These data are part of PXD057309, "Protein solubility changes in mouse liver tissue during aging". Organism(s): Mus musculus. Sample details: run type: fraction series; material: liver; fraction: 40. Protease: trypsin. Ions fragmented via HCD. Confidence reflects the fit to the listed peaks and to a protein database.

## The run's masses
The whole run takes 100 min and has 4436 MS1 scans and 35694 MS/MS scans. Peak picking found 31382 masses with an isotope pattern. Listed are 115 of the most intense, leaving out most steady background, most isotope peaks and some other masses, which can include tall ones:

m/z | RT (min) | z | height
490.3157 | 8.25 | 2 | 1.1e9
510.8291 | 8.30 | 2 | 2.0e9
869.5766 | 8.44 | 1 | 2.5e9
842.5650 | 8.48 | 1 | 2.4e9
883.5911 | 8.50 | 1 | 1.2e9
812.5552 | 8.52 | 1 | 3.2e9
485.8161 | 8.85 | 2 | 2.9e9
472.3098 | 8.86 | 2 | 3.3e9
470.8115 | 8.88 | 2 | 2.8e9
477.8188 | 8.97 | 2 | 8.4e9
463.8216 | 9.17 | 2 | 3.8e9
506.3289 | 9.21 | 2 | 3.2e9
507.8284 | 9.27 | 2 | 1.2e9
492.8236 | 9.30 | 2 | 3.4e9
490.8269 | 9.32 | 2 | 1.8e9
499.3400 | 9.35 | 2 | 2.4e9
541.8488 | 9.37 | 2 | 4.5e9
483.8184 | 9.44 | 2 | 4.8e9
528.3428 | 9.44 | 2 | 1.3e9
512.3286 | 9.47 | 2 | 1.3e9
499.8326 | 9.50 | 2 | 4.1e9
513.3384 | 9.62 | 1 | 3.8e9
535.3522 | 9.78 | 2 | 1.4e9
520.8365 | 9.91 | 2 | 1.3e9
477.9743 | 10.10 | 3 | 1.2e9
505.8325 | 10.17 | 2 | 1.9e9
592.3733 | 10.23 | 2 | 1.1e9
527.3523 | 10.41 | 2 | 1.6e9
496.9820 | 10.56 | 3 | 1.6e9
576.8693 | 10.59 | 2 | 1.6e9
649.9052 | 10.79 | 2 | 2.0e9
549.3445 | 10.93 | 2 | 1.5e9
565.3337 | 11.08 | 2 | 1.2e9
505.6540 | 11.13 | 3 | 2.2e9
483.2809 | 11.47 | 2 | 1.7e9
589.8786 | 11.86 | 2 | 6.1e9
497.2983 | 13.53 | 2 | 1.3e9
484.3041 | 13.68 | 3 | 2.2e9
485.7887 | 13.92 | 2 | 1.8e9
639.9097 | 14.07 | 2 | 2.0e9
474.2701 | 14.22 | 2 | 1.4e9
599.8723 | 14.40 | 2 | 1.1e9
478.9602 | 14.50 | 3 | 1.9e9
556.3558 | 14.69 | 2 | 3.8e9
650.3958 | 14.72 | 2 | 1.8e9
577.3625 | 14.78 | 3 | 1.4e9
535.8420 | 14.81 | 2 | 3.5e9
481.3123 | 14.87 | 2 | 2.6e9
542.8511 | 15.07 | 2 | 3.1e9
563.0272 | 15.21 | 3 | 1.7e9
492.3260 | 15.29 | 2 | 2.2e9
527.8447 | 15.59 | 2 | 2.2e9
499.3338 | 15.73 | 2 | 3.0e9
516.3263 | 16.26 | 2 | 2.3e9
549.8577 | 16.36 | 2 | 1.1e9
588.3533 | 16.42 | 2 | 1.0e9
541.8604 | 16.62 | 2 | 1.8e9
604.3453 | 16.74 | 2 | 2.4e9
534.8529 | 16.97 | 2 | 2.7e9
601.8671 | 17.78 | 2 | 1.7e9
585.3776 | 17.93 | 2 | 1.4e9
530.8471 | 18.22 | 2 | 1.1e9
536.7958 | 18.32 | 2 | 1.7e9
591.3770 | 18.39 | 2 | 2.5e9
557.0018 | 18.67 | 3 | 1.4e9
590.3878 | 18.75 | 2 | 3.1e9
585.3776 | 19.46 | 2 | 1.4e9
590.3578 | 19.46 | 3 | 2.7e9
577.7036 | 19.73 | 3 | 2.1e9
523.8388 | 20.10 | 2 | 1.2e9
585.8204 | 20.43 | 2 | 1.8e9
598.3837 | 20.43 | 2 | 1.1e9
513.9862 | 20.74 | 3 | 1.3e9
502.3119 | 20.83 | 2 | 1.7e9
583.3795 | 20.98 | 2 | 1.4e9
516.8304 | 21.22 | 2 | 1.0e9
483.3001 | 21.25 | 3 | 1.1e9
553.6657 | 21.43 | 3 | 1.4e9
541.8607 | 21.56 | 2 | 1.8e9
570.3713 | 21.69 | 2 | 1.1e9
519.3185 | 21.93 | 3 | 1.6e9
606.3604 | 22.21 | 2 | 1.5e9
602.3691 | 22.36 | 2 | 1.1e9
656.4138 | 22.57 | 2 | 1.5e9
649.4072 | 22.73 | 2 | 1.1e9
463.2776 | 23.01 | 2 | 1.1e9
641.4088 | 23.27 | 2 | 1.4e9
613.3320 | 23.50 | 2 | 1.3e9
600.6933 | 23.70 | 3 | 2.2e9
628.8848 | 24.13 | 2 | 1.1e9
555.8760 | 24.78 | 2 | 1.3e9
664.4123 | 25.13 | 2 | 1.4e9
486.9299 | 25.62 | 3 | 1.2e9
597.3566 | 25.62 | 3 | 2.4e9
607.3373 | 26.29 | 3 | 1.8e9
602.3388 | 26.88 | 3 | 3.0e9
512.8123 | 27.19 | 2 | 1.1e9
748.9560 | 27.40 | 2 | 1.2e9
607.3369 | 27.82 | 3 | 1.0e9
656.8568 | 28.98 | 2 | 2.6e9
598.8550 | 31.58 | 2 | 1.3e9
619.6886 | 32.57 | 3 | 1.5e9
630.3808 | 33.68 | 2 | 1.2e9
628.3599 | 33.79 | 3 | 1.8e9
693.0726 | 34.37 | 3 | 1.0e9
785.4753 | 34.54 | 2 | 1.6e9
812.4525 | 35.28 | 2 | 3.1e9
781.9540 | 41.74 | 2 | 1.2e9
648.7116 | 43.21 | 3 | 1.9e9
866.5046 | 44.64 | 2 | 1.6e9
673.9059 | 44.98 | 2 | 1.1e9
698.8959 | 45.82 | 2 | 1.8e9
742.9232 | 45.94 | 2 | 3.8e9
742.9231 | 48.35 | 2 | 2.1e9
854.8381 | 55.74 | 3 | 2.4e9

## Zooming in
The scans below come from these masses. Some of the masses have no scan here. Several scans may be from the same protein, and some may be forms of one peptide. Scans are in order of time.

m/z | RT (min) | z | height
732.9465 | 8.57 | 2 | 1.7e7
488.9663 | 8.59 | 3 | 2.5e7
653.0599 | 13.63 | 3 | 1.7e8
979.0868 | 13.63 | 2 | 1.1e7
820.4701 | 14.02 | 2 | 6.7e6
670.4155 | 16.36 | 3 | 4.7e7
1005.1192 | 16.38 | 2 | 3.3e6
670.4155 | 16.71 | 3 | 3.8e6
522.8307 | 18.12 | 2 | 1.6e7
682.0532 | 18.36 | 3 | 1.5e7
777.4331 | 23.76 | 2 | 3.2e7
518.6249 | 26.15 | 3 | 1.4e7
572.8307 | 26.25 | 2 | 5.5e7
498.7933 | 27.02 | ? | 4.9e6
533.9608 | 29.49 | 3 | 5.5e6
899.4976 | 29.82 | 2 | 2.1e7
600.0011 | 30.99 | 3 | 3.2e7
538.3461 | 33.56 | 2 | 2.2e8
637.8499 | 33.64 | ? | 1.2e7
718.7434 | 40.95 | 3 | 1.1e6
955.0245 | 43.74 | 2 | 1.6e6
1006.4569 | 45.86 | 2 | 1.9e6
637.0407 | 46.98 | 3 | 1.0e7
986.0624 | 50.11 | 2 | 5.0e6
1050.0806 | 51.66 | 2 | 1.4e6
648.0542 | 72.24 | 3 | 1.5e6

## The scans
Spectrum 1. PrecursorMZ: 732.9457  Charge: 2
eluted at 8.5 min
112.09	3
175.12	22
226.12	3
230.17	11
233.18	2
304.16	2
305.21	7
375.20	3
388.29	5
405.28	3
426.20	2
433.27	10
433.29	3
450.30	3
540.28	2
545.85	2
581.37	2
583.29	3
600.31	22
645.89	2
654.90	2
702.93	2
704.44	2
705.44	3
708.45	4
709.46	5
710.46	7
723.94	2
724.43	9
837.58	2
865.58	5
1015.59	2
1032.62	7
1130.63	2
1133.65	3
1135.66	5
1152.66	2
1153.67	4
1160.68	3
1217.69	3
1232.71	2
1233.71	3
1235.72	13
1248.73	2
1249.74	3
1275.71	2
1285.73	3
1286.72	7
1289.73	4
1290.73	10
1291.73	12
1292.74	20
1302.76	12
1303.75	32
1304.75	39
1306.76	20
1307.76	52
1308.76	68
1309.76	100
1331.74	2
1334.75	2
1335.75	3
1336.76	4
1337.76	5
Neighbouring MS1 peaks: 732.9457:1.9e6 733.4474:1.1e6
Annotated peaks:
112.09  Imm-R-NH3
175.12  y1+
304.16  y2+
305.21  cleaved tag
375.20  y3+
405.28  a1+
433.27  b1+
545.85  b4++
581.37  b5++
583.29  y5-NH3+
600.31  y5+
645.89  b6++
723.94  prec-H2O++
724.43  prec-NH3++
837.58  a2+
865.58  b2+
1015.59  y6-NH3+
1032.62  y6+
ID: [+304.2071]-QK[+304.2071]PQAER
Confidence: 98%
Other candidates: none in contention

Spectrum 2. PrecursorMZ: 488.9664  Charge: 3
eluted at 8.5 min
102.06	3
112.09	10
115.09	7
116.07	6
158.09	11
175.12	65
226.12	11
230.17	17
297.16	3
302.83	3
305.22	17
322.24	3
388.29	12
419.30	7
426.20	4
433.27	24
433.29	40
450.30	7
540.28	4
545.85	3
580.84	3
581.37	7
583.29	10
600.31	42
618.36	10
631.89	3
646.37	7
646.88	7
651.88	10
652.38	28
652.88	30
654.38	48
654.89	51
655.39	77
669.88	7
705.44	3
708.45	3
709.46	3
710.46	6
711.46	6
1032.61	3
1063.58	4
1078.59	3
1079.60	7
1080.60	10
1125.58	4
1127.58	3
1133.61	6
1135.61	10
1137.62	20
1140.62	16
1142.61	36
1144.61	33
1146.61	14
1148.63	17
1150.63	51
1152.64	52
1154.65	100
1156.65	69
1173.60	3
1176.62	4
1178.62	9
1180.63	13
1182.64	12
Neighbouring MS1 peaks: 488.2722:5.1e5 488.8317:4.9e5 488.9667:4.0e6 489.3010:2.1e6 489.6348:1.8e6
Same neutral mass as scan 1, at another charge and at about the same time. Recurring here: that scan's b1+, b4++, b5++, y1+, y5+ and y6+.
Annotated peaks:
102.06  Imm-E
112.09  Imm-R-NH3
158.09  y1-NH3+
175.12  y1+
305.22  cleaved tag
433.27  b1+
433.29  b2++
545.85  b4++
581.37  b5++
583.29  y5-NH3+
600.31  y5+
1032.61  y6+
ID: [+304.2071]-QK[+304.2071]PQAER
Confidence: 98%
Other candidates: none in contention

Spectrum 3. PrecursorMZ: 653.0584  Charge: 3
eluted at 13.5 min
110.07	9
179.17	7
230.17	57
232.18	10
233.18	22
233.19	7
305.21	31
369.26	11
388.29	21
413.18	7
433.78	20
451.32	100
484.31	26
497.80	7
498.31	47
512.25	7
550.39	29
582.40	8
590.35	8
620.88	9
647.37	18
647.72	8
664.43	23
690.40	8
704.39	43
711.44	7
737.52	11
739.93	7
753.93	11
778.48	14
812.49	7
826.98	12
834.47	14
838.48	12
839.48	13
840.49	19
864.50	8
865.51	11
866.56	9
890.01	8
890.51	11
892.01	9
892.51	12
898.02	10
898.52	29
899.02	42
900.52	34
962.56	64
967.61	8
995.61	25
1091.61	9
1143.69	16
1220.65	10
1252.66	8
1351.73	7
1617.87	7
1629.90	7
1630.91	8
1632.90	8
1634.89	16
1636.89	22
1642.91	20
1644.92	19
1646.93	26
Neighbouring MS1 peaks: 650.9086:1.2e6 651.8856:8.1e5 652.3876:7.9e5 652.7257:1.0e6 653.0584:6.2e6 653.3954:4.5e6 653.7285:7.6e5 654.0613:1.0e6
Annotated peaks:
305.21  cleaved tag
369.26  b1++
413.18  int PSNN
433.78  b2++
451.32  y1+
498.31  b3++
512.25  int PSNNV
550.39  y2+
590.35  b5++
647.37  b6++
664.43  y3+
704.39  b7++
737.52  b1+
753.93  b8++
778.48  y4+
865.51  y5+
866.56  b2+
962.56  y6+
967.61  a3+
995.61  b3+
1091.61  y7+
1220.65  y8+
ID: [+304.2071]-K[+304.2071]EEPSNNVK[+304.2071]
Confidence: 99%
Other candidates: none in contention

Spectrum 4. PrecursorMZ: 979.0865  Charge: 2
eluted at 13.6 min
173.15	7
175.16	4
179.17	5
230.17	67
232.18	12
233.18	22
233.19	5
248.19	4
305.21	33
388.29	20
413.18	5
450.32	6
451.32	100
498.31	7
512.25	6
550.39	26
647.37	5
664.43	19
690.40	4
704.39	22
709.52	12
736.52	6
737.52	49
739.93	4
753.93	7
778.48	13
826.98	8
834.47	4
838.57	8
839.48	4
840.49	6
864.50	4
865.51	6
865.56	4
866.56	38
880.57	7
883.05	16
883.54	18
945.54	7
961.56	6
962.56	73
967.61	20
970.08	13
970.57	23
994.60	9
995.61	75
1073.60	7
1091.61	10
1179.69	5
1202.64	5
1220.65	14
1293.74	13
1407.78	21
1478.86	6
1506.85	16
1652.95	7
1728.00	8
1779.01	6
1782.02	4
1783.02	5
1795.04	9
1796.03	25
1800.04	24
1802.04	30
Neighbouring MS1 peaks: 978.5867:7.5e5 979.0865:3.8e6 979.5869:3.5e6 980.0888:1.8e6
Same neutral mass as scan 3, in a different charge state and at about the same time. The peaks in common include scan 3's y1+, y2+, y3+, y4+, y5+, y6+, y7+ and y8+.
Annotated peaks:
305.21  cleaved tag
413.18  int PSNN
451.32  y1+
512.25  int PSNNV
550.39  y2+
647.37  b6++
664.43  y3+
704.39  b7++
709.52  a1+
737.52  b1+
753.93  b8++
778.48  y4+
838.57  a2+
865.51  y5+
866.56  b2+
945.54  y6-NH3+
962.56  y6+
967.61  a3+
970.08  prec-H2O++
970.57  prec-NH3++
995.61  b3+
1073.60  y7-H2O+
1091.61  y7+
1179.69  b5+
1202.64  y8-H2O+
1220.65  y8+
1293.74  b6+
1407.78  b7+
1478.86  a8+
1506.85  b8+
ID: [+304.2071]-K[+304.2071]EEPSNNVK[+304.2071]
Confidence: 99%
Other candidates: none in contention

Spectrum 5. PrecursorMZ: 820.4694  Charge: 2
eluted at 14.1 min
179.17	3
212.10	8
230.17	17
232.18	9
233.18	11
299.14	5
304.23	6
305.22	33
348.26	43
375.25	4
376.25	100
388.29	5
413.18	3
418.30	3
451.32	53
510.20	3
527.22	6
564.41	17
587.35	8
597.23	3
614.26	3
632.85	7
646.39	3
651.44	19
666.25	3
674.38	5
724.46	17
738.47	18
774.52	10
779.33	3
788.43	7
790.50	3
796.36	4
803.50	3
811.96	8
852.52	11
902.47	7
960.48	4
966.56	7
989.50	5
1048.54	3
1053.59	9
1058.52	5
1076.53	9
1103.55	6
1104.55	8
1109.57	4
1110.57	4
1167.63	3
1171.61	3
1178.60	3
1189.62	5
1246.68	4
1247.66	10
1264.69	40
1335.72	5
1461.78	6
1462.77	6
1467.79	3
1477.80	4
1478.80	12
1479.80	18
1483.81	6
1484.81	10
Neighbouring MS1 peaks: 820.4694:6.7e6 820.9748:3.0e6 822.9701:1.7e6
Annotated peaks:
212.10  int PN
299.14  int PNS
305.22  cleaved tag
348.26  a1+
376.25  b1+
413.18  int PNSN
451.32  y1+
527.22  int PNSNN
564.41  y2+
587.35  b3+
614.26  int PNSNNS
632.85  y9++
646.39  a4+
651.44  y3+
674.38  b4+
738.47  y4+
788.43  b5+
811.96  prec-NH3++
852.52  y5+
902.47  b6+
966.56  y6+
989.50  b7+
1048.54  a8+
1053.59  y7+
1058.52  b8-H2O+
1076.53  b8+
1167.63  y8+
1171.61  b9-H2O+
1189.62  b9+
1246.68  y9-H2O+
1247.66  y9-NH3+
1264.69  y9+
ID: [+304.2071]-APNSNNSSIK[+304.2071]
Confidence: 99%
Other candidates: none in contention

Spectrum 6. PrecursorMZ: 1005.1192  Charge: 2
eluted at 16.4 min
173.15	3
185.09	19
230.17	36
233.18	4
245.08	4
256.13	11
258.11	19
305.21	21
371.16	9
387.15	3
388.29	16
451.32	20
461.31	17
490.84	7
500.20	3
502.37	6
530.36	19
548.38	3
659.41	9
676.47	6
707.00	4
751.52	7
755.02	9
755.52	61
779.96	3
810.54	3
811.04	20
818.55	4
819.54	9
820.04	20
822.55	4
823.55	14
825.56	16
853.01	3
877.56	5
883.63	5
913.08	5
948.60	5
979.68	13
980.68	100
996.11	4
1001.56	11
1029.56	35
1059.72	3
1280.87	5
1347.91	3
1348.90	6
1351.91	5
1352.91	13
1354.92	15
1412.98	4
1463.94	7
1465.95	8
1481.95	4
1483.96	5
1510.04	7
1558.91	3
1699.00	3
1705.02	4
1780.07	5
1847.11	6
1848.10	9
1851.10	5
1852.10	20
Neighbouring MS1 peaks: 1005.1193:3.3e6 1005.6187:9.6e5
Annotated peaks:
185.09  b2+
245.08  int DE
256.13  b3+
258.11  int AAD
305.21  cleaved tag
371.16  b4+
387.15  int AADE
451.32  y1+
500.20  b5+
502.37  int PK[+304.2071]-CO
530.36  int PK[+304.2071]
659.41  int EPK[+304.2071]
755.52  y5++
779.96  b9++
811.04  y6-H2O++
820.04  y6++
877.56  y7++
883.63  y2+
913.08  y8++
948.60  y9++
980.68  y3+
996.11  prec-H2O++
1001.56  a7+
1029.56  b7+
1059.72  int PK[+304.2071]PK[+304.2071]
1412.98  y4+
1510.04  y5+
1558.91  b9+
ID: [+42.0106]-AAADEPK[+304.2071]PK[+304.2071]K[+304.2071]
Confidence: 99%
Other candidates: none in contention

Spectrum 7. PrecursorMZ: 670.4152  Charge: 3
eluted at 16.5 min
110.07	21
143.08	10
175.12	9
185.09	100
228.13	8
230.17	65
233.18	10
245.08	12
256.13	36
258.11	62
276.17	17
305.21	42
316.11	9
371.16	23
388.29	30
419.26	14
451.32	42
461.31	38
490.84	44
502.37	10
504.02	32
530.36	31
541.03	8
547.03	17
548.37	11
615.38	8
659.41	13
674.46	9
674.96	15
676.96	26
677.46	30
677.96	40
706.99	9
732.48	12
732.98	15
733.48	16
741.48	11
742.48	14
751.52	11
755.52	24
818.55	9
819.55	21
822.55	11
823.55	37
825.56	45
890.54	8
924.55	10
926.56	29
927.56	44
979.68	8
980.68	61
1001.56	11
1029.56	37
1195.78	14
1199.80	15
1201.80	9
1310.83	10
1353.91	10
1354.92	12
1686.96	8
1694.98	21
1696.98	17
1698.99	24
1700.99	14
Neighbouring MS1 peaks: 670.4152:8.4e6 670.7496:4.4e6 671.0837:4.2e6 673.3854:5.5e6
Same neutral mass as scan 6, at another charge and at about the same time. The peaks in common include that scan's b2+, b3+, b4+, b7+, y1+, y3+ and y5++.
Annotated peaks:
185.09  b2+
228.13  a3+
256.13  b3+
258.11  int AAD
305.21  cleaved tag
316.11  int ADE
371.16  b4+
451.32  y1+
490.84  y3++
659.41  int EPK[+304.2071]
706.99  y4++
755.52  y5++
980.68  y3+
1001.56  a7+
1029.56  b7+
ID: [+42.0106]-AAADEPK[+304.2071]PK[+304.2071]K[+304.2071]
Confidence: 99%
Other candidates: none in contention

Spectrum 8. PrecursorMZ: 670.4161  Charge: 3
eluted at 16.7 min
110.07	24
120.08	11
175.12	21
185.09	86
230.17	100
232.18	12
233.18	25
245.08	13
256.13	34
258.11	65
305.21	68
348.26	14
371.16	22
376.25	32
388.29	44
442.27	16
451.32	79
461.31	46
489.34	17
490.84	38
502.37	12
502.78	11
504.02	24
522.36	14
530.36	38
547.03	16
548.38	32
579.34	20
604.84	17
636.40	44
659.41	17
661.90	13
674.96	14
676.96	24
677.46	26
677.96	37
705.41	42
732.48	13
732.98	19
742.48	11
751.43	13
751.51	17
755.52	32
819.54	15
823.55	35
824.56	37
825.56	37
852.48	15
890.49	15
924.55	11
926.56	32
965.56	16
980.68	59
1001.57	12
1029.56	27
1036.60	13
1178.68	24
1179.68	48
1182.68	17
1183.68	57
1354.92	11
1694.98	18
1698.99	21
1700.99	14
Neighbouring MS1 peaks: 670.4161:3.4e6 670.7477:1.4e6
The same neutral mass as scan 6, at another charge and at about the same time. Recurring here: that scan's b2+, b3+, b4+, b7+, y1+, y3+ and y5++.
Annotated peaks:
185.09  b2+
256.13  b3+
258.11  int AAD
305.21  cleaved tag
371.16  b4+
451.32  y1+
490.84  y3++
659.41  int EPK[+304.2071]
755.52  y5++
980.68  y3+
1001.57  a7+
1029.56  b7+
ID: [+42.0106]-AAADEPK[+304.2071]PK[+304.2071]K[+304.2071]
Confidence: 99%
Other candidates: none in contention
Looks chimeric with: [+304.2071]-ALTDGQK[+304.2071], 2+, precursor 670.91. Ions: b2+ 489.34, y3+ 636.40, b4+ 705.41, y4+ 751.43, y5+ 852.48, b6+ 890.49, y6+ 965.56

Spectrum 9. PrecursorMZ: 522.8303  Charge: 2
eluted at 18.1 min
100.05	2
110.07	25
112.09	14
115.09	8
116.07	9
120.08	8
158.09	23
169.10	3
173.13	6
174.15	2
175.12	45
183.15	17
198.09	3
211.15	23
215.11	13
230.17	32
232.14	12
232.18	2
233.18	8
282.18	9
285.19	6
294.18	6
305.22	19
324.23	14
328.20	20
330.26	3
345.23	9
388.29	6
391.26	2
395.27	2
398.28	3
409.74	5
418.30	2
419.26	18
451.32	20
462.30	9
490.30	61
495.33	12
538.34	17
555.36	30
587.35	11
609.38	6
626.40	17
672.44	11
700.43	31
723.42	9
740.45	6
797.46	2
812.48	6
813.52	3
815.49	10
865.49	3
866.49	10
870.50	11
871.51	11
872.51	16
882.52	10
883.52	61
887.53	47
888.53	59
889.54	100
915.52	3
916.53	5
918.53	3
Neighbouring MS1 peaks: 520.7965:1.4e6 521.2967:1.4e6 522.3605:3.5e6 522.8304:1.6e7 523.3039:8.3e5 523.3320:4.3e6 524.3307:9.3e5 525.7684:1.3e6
Annotated peaks:
112.09  Imm-R-NH3
158.09  y1-NH3+
175.12  y1+
215.11  y2-NH3+
232.14  y2+
282.18  int API
305.22  cleaved tag
324.23  int PIL
328.20  y3-NH3+
345.23  y3+
391.26  a1+
395.27  int APIL
419.26  b1+
462.30  a2+
490.30  b2+
538.34  y5-NH3+
555.36  y5+
587.35  b3+
609.38  y6-NH3+
626.40  y6+
672.44  a4+
700.43  b4+
813.52  b5+
ID: [+304.2071]-NAPILGR
Confidence: 99%
Other candidates: none in contention

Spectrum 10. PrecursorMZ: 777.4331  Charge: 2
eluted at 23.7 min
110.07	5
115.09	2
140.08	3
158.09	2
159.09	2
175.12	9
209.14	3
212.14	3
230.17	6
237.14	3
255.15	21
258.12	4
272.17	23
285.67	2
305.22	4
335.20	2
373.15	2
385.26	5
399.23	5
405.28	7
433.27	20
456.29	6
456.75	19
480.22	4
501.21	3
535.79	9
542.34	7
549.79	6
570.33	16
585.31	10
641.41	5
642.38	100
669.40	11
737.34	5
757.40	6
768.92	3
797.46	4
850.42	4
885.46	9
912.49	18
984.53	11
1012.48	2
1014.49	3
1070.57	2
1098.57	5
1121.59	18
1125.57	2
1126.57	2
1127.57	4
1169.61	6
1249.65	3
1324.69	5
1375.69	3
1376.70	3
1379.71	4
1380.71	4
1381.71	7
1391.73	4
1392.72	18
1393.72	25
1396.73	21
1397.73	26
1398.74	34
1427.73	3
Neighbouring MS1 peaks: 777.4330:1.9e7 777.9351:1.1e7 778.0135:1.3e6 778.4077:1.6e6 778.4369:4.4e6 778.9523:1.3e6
Annotated peaks:
110.07  Imm-H
158.09  y1-NH3+
159.09  Imm-W
175.12  y1+
209.14  int HV-CO
237.14  int HV
255.15  y2-NH3+
258.12  int WA
272.17  y2+
305.22  cleaved tag
373.15  int DWA
385.26  y3+
405.28  a1+
433.27  b1+
456.29  y4+
456.75  b5++
480.22  int HVQD
501.21  int QDWA
542.34  a2+
549.79  b6++
570.33  b2+
585.31  b7++
641.41  a3+
642.38  y5+
669.40  b3+
757.40  y6+
768.92  prec-NH3++
797.46  b4+
885.46  y7+
912.49  b5+
984.53  y8+
1070.57  a6+
1098.57  b6+
1121.59  y9+
1169.61  b7+
ID: [+304.2071]-QHVQDWAIPR
Confidence: 99%
Other candidates: none in contention

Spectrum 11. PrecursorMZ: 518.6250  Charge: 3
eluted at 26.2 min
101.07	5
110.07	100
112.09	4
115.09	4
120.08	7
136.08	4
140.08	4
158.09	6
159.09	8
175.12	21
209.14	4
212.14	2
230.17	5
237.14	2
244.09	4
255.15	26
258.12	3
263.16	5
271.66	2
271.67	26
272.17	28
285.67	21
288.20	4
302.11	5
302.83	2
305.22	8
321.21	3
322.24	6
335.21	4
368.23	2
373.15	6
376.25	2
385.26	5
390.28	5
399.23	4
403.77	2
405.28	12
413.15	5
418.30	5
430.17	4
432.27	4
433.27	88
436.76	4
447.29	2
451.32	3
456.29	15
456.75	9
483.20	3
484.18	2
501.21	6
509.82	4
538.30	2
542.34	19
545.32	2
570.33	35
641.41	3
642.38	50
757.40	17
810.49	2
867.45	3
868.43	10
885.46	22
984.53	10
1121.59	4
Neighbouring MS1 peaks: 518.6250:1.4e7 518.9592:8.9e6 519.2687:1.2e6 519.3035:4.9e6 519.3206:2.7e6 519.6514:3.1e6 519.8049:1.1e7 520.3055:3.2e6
The same neutral mass as scan 10, in a different charge state, but 2 min later. The peaks in common include that scan's y2+, y3+, y4+, y5+, y6+, y7+, y8+ and y9+.
Annotated peaks:
101.07  Imm-Q
110.07  Imm-H
112.09  Imm-R-NH3
158.09  y1-NH3+
159.09  Imm-W
175.12  y1+
209.14  int HV-CO
237.14  int HV
244.09  int QD
255.15  y2-NH3+
258.12  int WA
272.17  y2+
285.67  b2++
302.11  int DW
305.22  cleaved tag
335.21  b3++
368.23  y3-NH3+
373.15  int DWA
385.26  y3+
399.23  b4++
405.28  a1+
430.17  int QDW
433.27  b1+
456.29  y4+
456.75  b5++
501.21  int QDWA
542.34  a2+
570.33  b2+
641.41  a3+
642.38  y5+
757.40  y6+
867.45  y7-H2O+
868.43  y7-NH3+
885.46  y7+
984.53  y8+
1121.59  y9+
ID: [+304.2071]-QHVQDWAIPR
Confidence: 99%
Other candidates: none in contention

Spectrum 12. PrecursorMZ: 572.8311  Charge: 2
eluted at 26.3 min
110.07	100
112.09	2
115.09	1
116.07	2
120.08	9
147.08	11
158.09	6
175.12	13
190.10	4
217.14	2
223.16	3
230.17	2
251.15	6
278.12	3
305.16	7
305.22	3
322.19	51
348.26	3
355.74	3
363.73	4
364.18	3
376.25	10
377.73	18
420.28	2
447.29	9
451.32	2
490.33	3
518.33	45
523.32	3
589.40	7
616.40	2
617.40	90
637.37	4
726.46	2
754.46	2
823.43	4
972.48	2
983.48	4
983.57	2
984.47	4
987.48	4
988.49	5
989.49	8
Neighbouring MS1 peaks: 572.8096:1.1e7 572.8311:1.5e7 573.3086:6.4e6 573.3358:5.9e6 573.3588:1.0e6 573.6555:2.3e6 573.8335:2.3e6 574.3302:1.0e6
Annotated peaks:
110.07  Imm-H
147.08  y1+
223.16  int HL-CO
251.15  int HL
278.12  y2+
305.22  cleaved tag
348.26  a1+
376.25  b1+
377.73  b5++
447.29  b2+
490.33  a3+
518.33  b3+
589.40  a4+
617.40  b4+
726.46  a5+
754.46  b5+
ID: [+304.2071]-AAAVHLMQ
Confidence: 98%
Other candidates: none in contention

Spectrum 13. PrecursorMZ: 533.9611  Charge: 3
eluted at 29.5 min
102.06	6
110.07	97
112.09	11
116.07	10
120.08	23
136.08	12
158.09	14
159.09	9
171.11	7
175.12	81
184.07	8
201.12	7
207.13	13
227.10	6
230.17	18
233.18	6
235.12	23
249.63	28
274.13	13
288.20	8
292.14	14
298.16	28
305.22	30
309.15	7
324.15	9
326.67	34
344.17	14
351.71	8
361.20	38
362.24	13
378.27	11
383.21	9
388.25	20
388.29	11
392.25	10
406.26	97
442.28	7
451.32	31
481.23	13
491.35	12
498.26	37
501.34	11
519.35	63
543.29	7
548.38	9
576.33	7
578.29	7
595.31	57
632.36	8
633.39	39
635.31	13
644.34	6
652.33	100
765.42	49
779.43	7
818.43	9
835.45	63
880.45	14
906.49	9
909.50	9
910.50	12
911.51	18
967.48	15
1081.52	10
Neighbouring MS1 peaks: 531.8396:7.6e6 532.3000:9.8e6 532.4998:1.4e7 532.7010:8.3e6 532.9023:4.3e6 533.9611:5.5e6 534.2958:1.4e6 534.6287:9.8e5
Annotated peaks:
110.07  Imm-H
112.09  Imm-R-NH3
158.09  y1-NH3+
159.09  Imm-W
171.11  int LG
175.12  y1+
207.13  int PH-CO
235.12  int PH
249.63  y3++
292.14  int GPH
298.16  y4++
305.22  cleaved tag
324.15  int HW
326.67  y5++
344.17  y2-NH3+
361.20  y2+
378.27  a1+
383.21  y6++
406.26  b1+
481.23  y3-NH3+
491.35  a2+
498.26  y3+
501.34  b2-H2O+
519.35  b2+
578.29  y4-NH3+
595.31  y4+
633.39  b3+
635.31  y5-NH3+
652.33  y5+
765.42  y6+
818.43  b5-NH3+
835.45  b5+
880.45  y7+
967.48  y8+
1081.52  y9+
ID: [+304.2071]-TLNSDLGPHWR
Confidence: 99%
Other candidates: none in contention

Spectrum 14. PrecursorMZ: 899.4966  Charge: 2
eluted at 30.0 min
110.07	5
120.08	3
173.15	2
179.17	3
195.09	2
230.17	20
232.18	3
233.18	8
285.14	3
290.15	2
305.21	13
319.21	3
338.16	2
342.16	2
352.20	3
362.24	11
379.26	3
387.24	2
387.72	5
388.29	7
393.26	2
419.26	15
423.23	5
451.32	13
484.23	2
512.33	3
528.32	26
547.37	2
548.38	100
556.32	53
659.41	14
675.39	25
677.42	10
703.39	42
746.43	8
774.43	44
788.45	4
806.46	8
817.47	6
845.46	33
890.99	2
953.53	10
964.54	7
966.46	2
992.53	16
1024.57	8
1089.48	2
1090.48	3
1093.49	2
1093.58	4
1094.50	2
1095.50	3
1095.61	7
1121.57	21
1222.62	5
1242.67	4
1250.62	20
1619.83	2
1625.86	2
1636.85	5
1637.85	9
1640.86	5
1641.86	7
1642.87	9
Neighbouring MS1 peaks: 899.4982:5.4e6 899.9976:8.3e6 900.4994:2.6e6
Annotated peaks:
110.07  Imm-H
120.08  Imm-F
195.09  int GH
285.14  int HF
290.15  int FAA
305.21  cleaved tag
342.16  int GHF
362.24  b1+
387.72  b5++
419.26  b2+
423.23  b6++
451.32  y1+
528.32  a3+
548.38  y2+
556.32  b3+
659.41  y3-H2O+
675.39  a4+
677.42  y3+
703.39  b4+
746.43  a5+
774.43  b5+
788.45  y4-H2O+
806.46  y4+
817.47  a6+
845.46  b6+
890.99  prec-NH3++
953.53  y5+
964.54  a7+
992.53  b7+
1024.57  y6+
1093.58  a8+
1095.61  y7+
1121.57  b8+
1222.62  a9+
1242.67  y8+
1250.62  b9+
ID: [+304.2071]-GGHFAAFEEPK[+304.2071]
Confidence: 99%
Other candidates: none in contention

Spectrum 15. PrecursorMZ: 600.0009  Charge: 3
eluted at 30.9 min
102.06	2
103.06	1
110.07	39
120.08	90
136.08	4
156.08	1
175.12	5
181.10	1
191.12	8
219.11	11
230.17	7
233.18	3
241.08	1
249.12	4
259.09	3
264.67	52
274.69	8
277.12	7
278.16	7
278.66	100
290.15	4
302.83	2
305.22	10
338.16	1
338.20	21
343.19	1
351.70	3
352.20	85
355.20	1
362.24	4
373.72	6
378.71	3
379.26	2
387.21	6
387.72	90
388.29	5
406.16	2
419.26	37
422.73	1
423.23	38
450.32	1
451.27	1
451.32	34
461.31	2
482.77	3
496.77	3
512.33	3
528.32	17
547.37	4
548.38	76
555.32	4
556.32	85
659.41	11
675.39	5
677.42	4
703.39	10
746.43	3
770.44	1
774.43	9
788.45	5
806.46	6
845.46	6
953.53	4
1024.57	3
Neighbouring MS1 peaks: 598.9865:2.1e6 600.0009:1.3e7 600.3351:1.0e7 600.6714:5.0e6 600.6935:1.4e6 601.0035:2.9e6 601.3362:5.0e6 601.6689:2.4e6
The same neutral mass as scan 14, at another charge. Recurring here: scan 14's b6+, b6++, y1+, y2+, y3+, y4+, y5+ and y6+.
Annotated peaks:
102.06  Imm-E
110.07  Imm-H
120.08  Imm-F
191.12  int FA-CO
219.11  int FA
241.08  int EE-H2O
249.12  int FE-CO
259.09  int EE
274.69  y2++
277.12  int FE
278.66  b3++
290.15  int FAA
305.22  cleaved tag
343.19  b4-H2O++
352.20  b4++
362.24  b1+
378.71  b5-H2O++
387.72  b5++
406.16  int FEE
419.26  b2+
423.23  b6++
451.32  y1+
496.77  b7++
528.32  a3+
548.38  y2+
556.32  b3+
659.41  y3-H2O+
675.39  a4+
677.42  y3+
703.39  b4+
746.43  a5+
774.43  b5+
788.45  y4-H2O+
806.46  y4+
845.46  b6+
953.53  y5+
1024.57  y6+
ID: [+304.2071]-GGHFAAFEEPK[+304.2071]
Confidence: 99%
Other candidates: none in contention

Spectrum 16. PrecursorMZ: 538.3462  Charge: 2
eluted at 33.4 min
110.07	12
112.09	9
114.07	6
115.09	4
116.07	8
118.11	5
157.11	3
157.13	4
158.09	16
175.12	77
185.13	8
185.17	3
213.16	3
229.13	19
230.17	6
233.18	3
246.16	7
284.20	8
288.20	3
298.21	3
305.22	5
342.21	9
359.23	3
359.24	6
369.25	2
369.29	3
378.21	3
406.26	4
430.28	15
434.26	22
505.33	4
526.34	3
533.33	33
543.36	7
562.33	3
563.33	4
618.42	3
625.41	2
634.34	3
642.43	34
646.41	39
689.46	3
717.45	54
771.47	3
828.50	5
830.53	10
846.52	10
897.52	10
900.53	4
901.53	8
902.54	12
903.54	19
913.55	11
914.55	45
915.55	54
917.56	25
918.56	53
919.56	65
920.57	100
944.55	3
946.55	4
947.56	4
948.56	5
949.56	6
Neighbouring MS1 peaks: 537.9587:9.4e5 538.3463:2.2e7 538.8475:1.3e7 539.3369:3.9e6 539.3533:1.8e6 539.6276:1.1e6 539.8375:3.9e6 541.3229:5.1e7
Annotated peaks:
112.09  Imm-R-NH3
157.11  y1-H2O+
158.09  y1-NH3+
175.12  y1+
229.13  y2-NH3+
246.16  y2+
284.20  int VLA
298.21  int LAL
305.22  cleaved tag
342.21  y3-NH3+
359.24  y3+
369.25  int LALA
406.26  a1+
430.28  y4+
434.26  b1+
505.33  a2+
526.34  y5-NH3+
533.33  b2+
543.36  y5+
618.42  a3+
625.41  y6-NH3+
642.43  y6+
646.41  b3+
689.46  a4+
717.45  b4+
830.53  b5+
ID: [+304.2071]-EVLALAR
Confidence: 99%
Other candidates: none in contention

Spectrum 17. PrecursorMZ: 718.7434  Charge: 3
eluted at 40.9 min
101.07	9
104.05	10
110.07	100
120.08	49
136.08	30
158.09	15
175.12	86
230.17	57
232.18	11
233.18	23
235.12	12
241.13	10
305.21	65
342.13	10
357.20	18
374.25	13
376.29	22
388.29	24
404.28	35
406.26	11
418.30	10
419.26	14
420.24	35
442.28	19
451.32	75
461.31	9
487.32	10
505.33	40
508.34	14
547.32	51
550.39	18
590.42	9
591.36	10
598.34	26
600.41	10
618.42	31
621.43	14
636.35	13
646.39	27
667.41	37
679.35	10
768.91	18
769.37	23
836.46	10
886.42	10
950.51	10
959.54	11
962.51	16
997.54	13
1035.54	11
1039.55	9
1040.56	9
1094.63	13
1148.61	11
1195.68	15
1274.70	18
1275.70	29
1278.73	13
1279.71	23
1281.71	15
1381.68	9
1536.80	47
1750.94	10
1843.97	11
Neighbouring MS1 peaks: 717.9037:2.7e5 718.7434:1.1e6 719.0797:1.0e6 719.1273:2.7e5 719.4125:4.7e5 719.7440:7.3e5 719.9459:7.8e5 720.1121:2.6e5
Annotated peaks:
120.08  Imm-F
158.09  y1-NH3+
175.12  y1+
305.21  cleaved tag
342.13  int PED
376.29  a1+
404.28  b1+
487.32  b2-H2O+
505.33  b2+
590.42  a3+
598.34  y7++
600.41  b3-H2O+
618.42  b3+
768.91  y10++
959.54  b6+
1094.63  y6+
1195.68  y7+
1536.80  y10+
1750.94  y12+
ID: [+304.2071]-VTLPEDTPK[+304.2071]NFER
Confidence: 99%
Other candidates: none in contention

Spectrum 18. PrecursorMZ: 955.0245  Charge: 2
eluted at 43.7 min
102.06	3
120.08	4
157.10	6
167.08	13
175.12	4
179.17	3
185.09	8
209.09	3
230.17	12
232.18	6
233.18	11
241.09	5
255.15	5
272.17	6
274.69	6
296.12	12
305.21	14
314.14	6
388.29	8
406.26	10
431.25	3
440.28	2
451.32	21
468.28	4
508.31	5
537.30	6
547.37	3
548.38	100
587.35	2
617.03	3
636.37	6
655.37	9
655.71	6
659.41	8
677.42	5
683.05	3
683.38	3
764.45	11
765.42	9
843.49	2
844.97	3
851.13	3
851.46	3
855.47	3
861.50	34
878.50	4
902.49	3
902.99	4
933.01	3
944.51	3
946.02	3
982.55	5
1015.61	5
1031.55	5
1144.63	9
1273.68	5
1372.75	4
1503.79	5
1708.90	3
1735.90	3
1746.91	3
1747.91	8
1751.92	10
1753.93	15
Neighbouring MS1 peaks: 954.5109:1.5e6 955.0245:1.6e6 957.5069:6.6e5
Annotated peaks:
102.06  Imm-E
175.12  y1+
255.15  y2-NH3+
272.17  y2+
305.21  cleaved tag
406.26  b1+
537.30  b2+
587.35  y5+
636.37  b3+
765.42  b4+
878.50  b5+
944.51  y8+
946.02  prec-H2O++
1031.55  y9+
1144.63  y10+
1273.68  y11+
1372.75  y12+
1503.79  y13+
ID: [+304.2071]-TMVELSQTQTLTPR
Confidence: 99%
Other candidates: none in contention

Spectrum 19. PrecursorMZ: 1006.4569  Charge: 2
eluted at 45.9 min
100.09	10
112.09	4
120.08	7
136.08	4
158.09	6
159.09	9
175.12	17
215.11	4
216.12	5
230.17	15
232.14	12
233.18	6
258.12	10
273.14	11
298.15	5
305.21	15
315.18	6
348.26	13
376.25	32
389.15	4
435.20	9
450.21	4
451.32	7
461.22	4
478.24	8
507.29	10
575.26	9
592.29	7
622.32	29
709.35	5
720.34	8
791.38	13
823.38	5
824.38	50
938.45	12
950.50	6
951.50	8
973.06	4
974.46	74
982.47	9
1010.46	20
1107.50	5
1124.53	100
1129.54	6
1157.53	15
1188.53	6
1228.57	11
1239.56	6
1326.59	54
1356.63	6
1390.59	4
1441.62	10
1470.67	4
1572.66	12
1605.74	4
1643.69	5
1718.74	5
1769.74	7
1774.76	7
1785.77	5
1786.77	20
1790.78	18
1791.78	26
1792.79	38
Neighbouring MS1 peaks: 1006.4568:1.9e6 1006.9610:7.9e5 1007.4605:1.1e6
Annotated peaks:
112.09  Imm-R-NH3
120.08  Imm-F
136.08  Imm-Y
158.09  y1-NH3+
159.09  Imm-W
175.12  y1+
215.11  y2-NH3+
232.14  y2+
305.21  cleaved tag
315.18  y3-CH4SO+
348.26  a1+
376.25  b1+
389.15  int SDW
461.22  int FAQN
478.24  y4-CH4SO+
507.29  b2+
592.29  y5-CH4SO+
622.32  b3+
709.35  b4+
720.34  y6-CH4SO+
791.38  y7-CH4SO+
824.38  b5+
938.45  y8-CH4SO+
974.46  prec-CH4SO++
982.47  a6+
1010.46  b6+
1124.53  y9-CH4SO+
1129.54  a7+
1157.53  b7+
1188.53  y9+
1228.57  b8+
1239.56  y10-CH4SO+
1326.59  y11-CH4SO+
1356.63  b9+
1390.59  y11+
1441.62  y12-CH4SO+
1470.67  b10+
1572.66  y13-CH4SO+
ID: [+304.2071]-AMDSDWFAQNYM[+15.9949]GR
Confidence: 99%
Other candidates: none in contention

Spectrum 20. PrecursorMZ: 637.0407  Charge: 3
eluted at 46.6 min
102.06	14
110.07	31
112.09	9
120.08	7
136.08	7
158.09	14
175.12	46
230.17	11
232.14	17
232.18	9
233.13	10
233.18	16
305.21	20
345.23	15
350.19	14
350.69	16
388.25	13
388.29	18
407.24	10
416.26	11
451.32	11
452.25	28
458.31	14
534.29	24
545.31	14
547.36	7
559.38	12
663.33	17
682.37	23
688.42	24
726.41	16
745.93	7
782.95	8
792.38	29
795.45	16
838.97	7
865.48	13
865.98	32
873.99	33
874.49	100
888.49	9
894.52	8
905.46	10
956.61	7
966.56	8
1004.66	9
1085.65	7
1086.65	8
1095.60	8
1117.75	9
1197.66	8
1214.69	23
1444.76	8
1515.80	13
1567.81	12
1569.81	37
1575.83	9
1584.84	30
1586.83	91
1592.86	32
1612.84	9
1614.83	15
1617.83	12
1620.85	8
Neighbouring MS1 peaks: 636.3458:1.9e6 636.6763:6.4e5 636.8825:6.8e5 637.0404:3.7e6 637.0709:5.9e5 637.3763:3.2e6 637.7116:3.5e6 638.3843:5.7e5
Annotated peaks:
102.06  Imm-E
112.09  Imm-R-NH3
158.09  y1-NH3+
175.12  y1+
232.14  y2+
305.21  cleaved tag
345.23  y3+
458.31  y4+
534.29  b2+
559.38  y7++
663.33  b3+
688.42  y9++
726.41  b7++
745.93  y10++
782.95  b8++
792.38  b4+
905.46  b5+
1004.66  y6+
1117.75  y7+
ID: [+304.2071]-NDEELNK[+304.2071]LLGR
Confidence: 99%
Other candidates: none in contention

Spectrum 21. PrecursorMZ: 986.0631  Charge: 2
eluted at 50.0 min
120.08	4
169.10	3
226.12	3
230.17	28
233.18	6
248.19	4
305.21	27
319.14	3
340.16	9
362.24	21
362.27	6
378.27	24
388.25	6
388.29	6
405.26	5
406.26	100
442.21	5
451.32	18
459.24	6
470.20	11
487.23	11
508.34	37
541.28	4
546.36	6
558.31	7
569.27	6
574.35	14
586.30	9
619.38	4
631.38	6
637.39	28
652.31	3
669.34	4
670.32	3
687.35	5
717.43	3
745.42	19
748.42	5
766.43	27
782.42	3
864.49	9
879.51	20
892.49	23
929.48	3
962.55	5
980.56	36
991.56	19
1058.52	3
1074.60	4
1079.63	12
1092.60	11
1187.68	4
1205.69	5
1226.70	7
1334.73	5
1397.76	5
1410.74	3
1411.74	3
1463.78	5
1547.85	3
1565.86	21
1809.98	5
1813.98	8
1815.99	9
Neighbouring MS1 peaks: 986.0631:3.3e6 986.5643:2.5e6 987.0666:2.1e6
Annotated peaks:
120.08  Imm-F
169.10  int PA
226.12  int PAG
305.21  cleaved tag
319.14  int GNF
340.16  int PAGN
378.27  a1+
406.26  b1+
451.32  y1+
487.23  int PAGNF
508.34  y2+
546.36  a3+
574.35  b3+
586.30  int PAGNFV
619.38  y3-H2O+
631.38  b4+
637.39  y3+
717.43  a5+
745.42  b5+
748.42  y4-H2O+
766.43  y4+
864.49  a6+
879.51  y5+
892.49  b6+
962.55  y6-H2O+
980.56  y6+
991.56  b7+
1074.60  b8-H2O+
1079.63  y7+
1092.60  b8+
1187.68  b9-H2O+
1205.69  b9+
1226.70  y8+
1334.73  b10+
1397.76  y10+
1463.78  b11+
1547.85  y12-H2O+
1565.86  y12+
ID: [+304.2071]-TPAGNFVTLEEGK[+304.2071]
Confidence: 99%
Other candidates: none in contention

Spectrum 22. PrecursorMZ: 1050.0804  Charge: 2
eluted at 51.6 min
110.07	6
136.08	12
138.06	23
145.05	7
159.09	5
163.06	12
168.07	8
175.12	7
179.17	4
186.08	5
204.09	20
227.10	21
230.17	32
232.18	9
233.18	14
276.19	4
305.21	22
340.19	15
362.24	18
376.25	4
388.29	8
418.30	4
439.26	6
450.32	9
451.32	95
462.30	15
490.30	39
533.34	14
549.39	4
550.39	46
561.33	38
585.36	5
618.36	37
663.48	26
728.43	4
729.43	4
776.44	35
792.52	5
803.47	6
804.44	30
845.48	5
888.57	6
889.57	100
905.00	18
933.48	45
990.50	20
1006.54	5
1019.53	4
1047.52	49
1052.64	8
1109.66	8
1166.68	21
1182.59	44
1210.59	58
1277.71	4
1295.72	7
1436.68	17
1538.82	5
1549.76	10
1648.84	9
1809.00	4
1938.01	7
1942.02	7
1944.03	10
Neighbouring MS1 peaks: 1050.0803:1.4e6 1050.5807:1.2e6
Annotated peaks:
136.08  Imm-Y
159.09  Imm-W
227.10  int PE
305.21  cleaved tag
340.19  int PEI
362.24  b1+
439.26  int PEIV
451.32  y1+
462.30  a2+
490.30  b2+
533.34  a3+
550.39  y2+
561.33  b3+
618.36  b4+
663.48  y3+
776.44  a5+
792.52  y4+
804.44  b5+
889.57  y5+
933.48  b6+
990.50  b7+
1019.53  a8+
1047.52  b8+
1052.64  y6+
1109.66  y7+
1166.68  y8+
1182.59  a9+
1210.59  b9+
1277.71  y9-H2O+
1295.72  y9+
1436.68  b11+
1538.82  y11+
1549.76  b12+
1648.84  b13+
ID: [+304.2071]-GQAGWEGGYPEIVK[+304.2071]
Confidence: 99%
Other candidates: none in contention

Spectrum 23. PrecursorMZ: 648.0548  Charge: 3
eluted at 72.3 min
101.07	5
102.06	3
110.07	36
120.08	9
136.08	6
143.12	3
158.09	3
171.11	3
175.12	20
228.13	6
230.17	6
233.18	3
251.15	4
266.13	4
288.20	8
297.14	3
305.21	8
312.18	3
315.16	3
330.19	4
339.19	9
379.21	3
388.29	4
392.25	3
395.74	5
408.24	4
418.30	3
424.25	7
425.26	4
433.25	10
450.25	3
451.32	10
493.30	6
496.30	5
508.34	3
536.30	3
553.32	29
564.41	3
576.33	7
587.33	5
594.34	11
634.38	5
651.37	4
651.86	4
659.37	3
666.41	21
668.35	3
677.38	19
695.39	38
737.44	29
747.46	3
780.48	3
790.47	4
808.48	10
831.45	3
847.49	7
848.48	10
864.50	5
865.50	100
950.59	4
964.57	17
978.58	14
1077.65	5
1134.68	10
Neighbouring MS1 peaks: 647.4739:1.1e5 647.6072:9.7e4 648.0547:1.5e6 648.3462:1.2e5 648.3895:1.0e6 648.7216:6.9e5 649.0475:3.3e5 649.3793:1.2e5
Annotated peaks:
101.07  Imm-Q
110.07  Imm-H
143.12  int IG-CO
158.09  y1-NH3+
171.11  int IG
175.12  y1+
228.13  int VQ
251.15  int HL
266.13  int GAH
288.20  y2+
305.21  cleaved tag
379.21  int LGAH
392.25  b1+
408.24  y3-NH3+
425.26  y3+
433.25  y8++
493.30  b2+
496.30  y4+
536.30  y5-NH3+
553.32  y5+
576.33  b3-H2O+
594.34  b3+
666.41  y6+
677.38  b4-H2O+
695.39  b4+
737.44  y7+
780.48  a5+
790.47  b5-H2O+
808.48  b5+
847.49  b6-H2O+
848.48  y8-NH3+
865.50  b6+
950.59  a7+
964.57  y9+
978.58  b7+
1077.65  b8+
1134.68  y11+
ID: [+304.2071]-STTTIGLVQALGAHLR
Confidence: 99%
Other candidates: none in contention

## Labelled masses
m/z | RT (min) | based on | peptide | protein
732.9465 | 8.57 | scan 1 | [+304.2071]-QK[+304.2071]PQAER | Eef1g
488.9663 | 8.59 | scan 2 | [+304.2071]-QK[+304.2071]PQAER | Eef1g
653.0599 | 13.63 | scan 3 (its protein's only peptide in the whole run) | [+304.2071]-K[+304.2071]EEPSNNVK[+304.2071] | Kpnb1 (rests on one peptide)
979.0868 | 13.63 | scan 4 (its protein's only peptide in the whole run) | [+304.2071]-K[+304.2071]EEPSNNVK[+304.2071] | Kpnb1 (rests on one peptide)
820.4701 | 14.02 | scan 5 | [+304.2071]-APNSNNSSIK[+304.2071] | Oxa1l
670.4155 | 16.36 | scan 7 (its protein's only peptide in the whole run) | [+42.0106]-AAADEPK[+304.2071]PK[+304.2071]K[+304.2071] | Adk (rests on one peptide)
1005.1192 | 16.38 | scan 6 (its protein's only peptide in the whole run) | [+42.0106]-AAADEPK[+304.2071]PK[+304.2071]K[+304.2071] | Adk (rests on one peptide)
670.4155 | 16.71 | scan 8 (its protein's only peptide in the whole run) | [+42.0106]-AAADEPK[+304.2071]PK[+304.2071]K[+304.2071] | Adk (rests on one peptide)
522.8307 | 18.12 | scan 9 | [+304.2071]-NAPILGR | Ascc3
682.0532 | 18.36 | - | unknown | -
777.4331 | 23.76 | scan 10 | [+304.2071]-QHVQDWAIPR | Gulo
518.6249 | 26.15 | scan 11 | [+304.2071]-QHVQDWAIPR | Gulo
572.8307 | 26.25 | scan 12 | [+304.2071]-AAAVHLMQ | Ttc38
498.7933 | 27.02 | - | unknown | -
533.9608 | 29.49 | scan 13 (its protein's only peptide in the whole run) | [+304.2071]-TLNSDLGPHWR | Coq8a (rests on one peptide)
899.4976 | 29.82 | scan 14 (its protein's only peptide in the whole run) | [+304.2071]-GGHFAAFEEPK[+304.2071] | Ephx1 (rests on one peptide)
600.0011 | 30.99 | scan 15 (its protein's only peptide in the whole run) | [+304.2071]-GGHFAAFEEPK[+304.2071] | Ephx1 (rests on one peptide)
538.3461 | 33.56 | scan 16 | [+304.2071]-EVLALAR | Gulo
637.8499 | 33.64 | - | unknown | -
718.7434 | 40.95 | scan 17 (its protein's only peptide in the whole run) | [+304.2071]-VTLPEDTPK[+304.2071]NFER | Bombesin receptor-activated protein C6orf89 homolog (Q99KU6) (rests on one peptide)
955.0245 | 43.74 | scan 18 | [+304.2071]-TMVELSQTQTLTPR | Ttc38
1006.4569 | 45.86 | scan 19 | [+304.2071]-AMDSDWFAQNYM[+15.9949]GR | Hadhb
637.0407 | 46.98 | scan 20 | [+304.2071]-NDEELNK[+304.2071]LLGR | H2ac4 (or a close relative)
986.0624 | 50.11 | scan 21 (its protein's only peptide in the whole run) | [+304.2071]-TPAGNFVTLEEGK[+304.2071] | Nampt (rests on one peptide)
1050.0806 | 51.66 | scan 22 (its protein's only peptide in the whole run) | [+304.2071]-GQAGWEGGYPEIVK[+304.2071] | Nsun2 (rests on one peptide)
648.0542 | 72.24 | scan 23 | [+304.2071]-STTTIGLVQALGAHLR | Mthfd1

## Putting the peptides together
- Scans 10, 11 and 16: 2 peptides of L-gulonolactone oxidase (Gulo, P58710). These scans cover residues 35-41 and 304-313 of its 440 residues.
- Scans 12 and 18: 2 peptides of Tetratricopeptide repeat protein 38 (Ttc38, A3KMP2). These scans cover residues 91-104 and 458-465 of its 465 residues.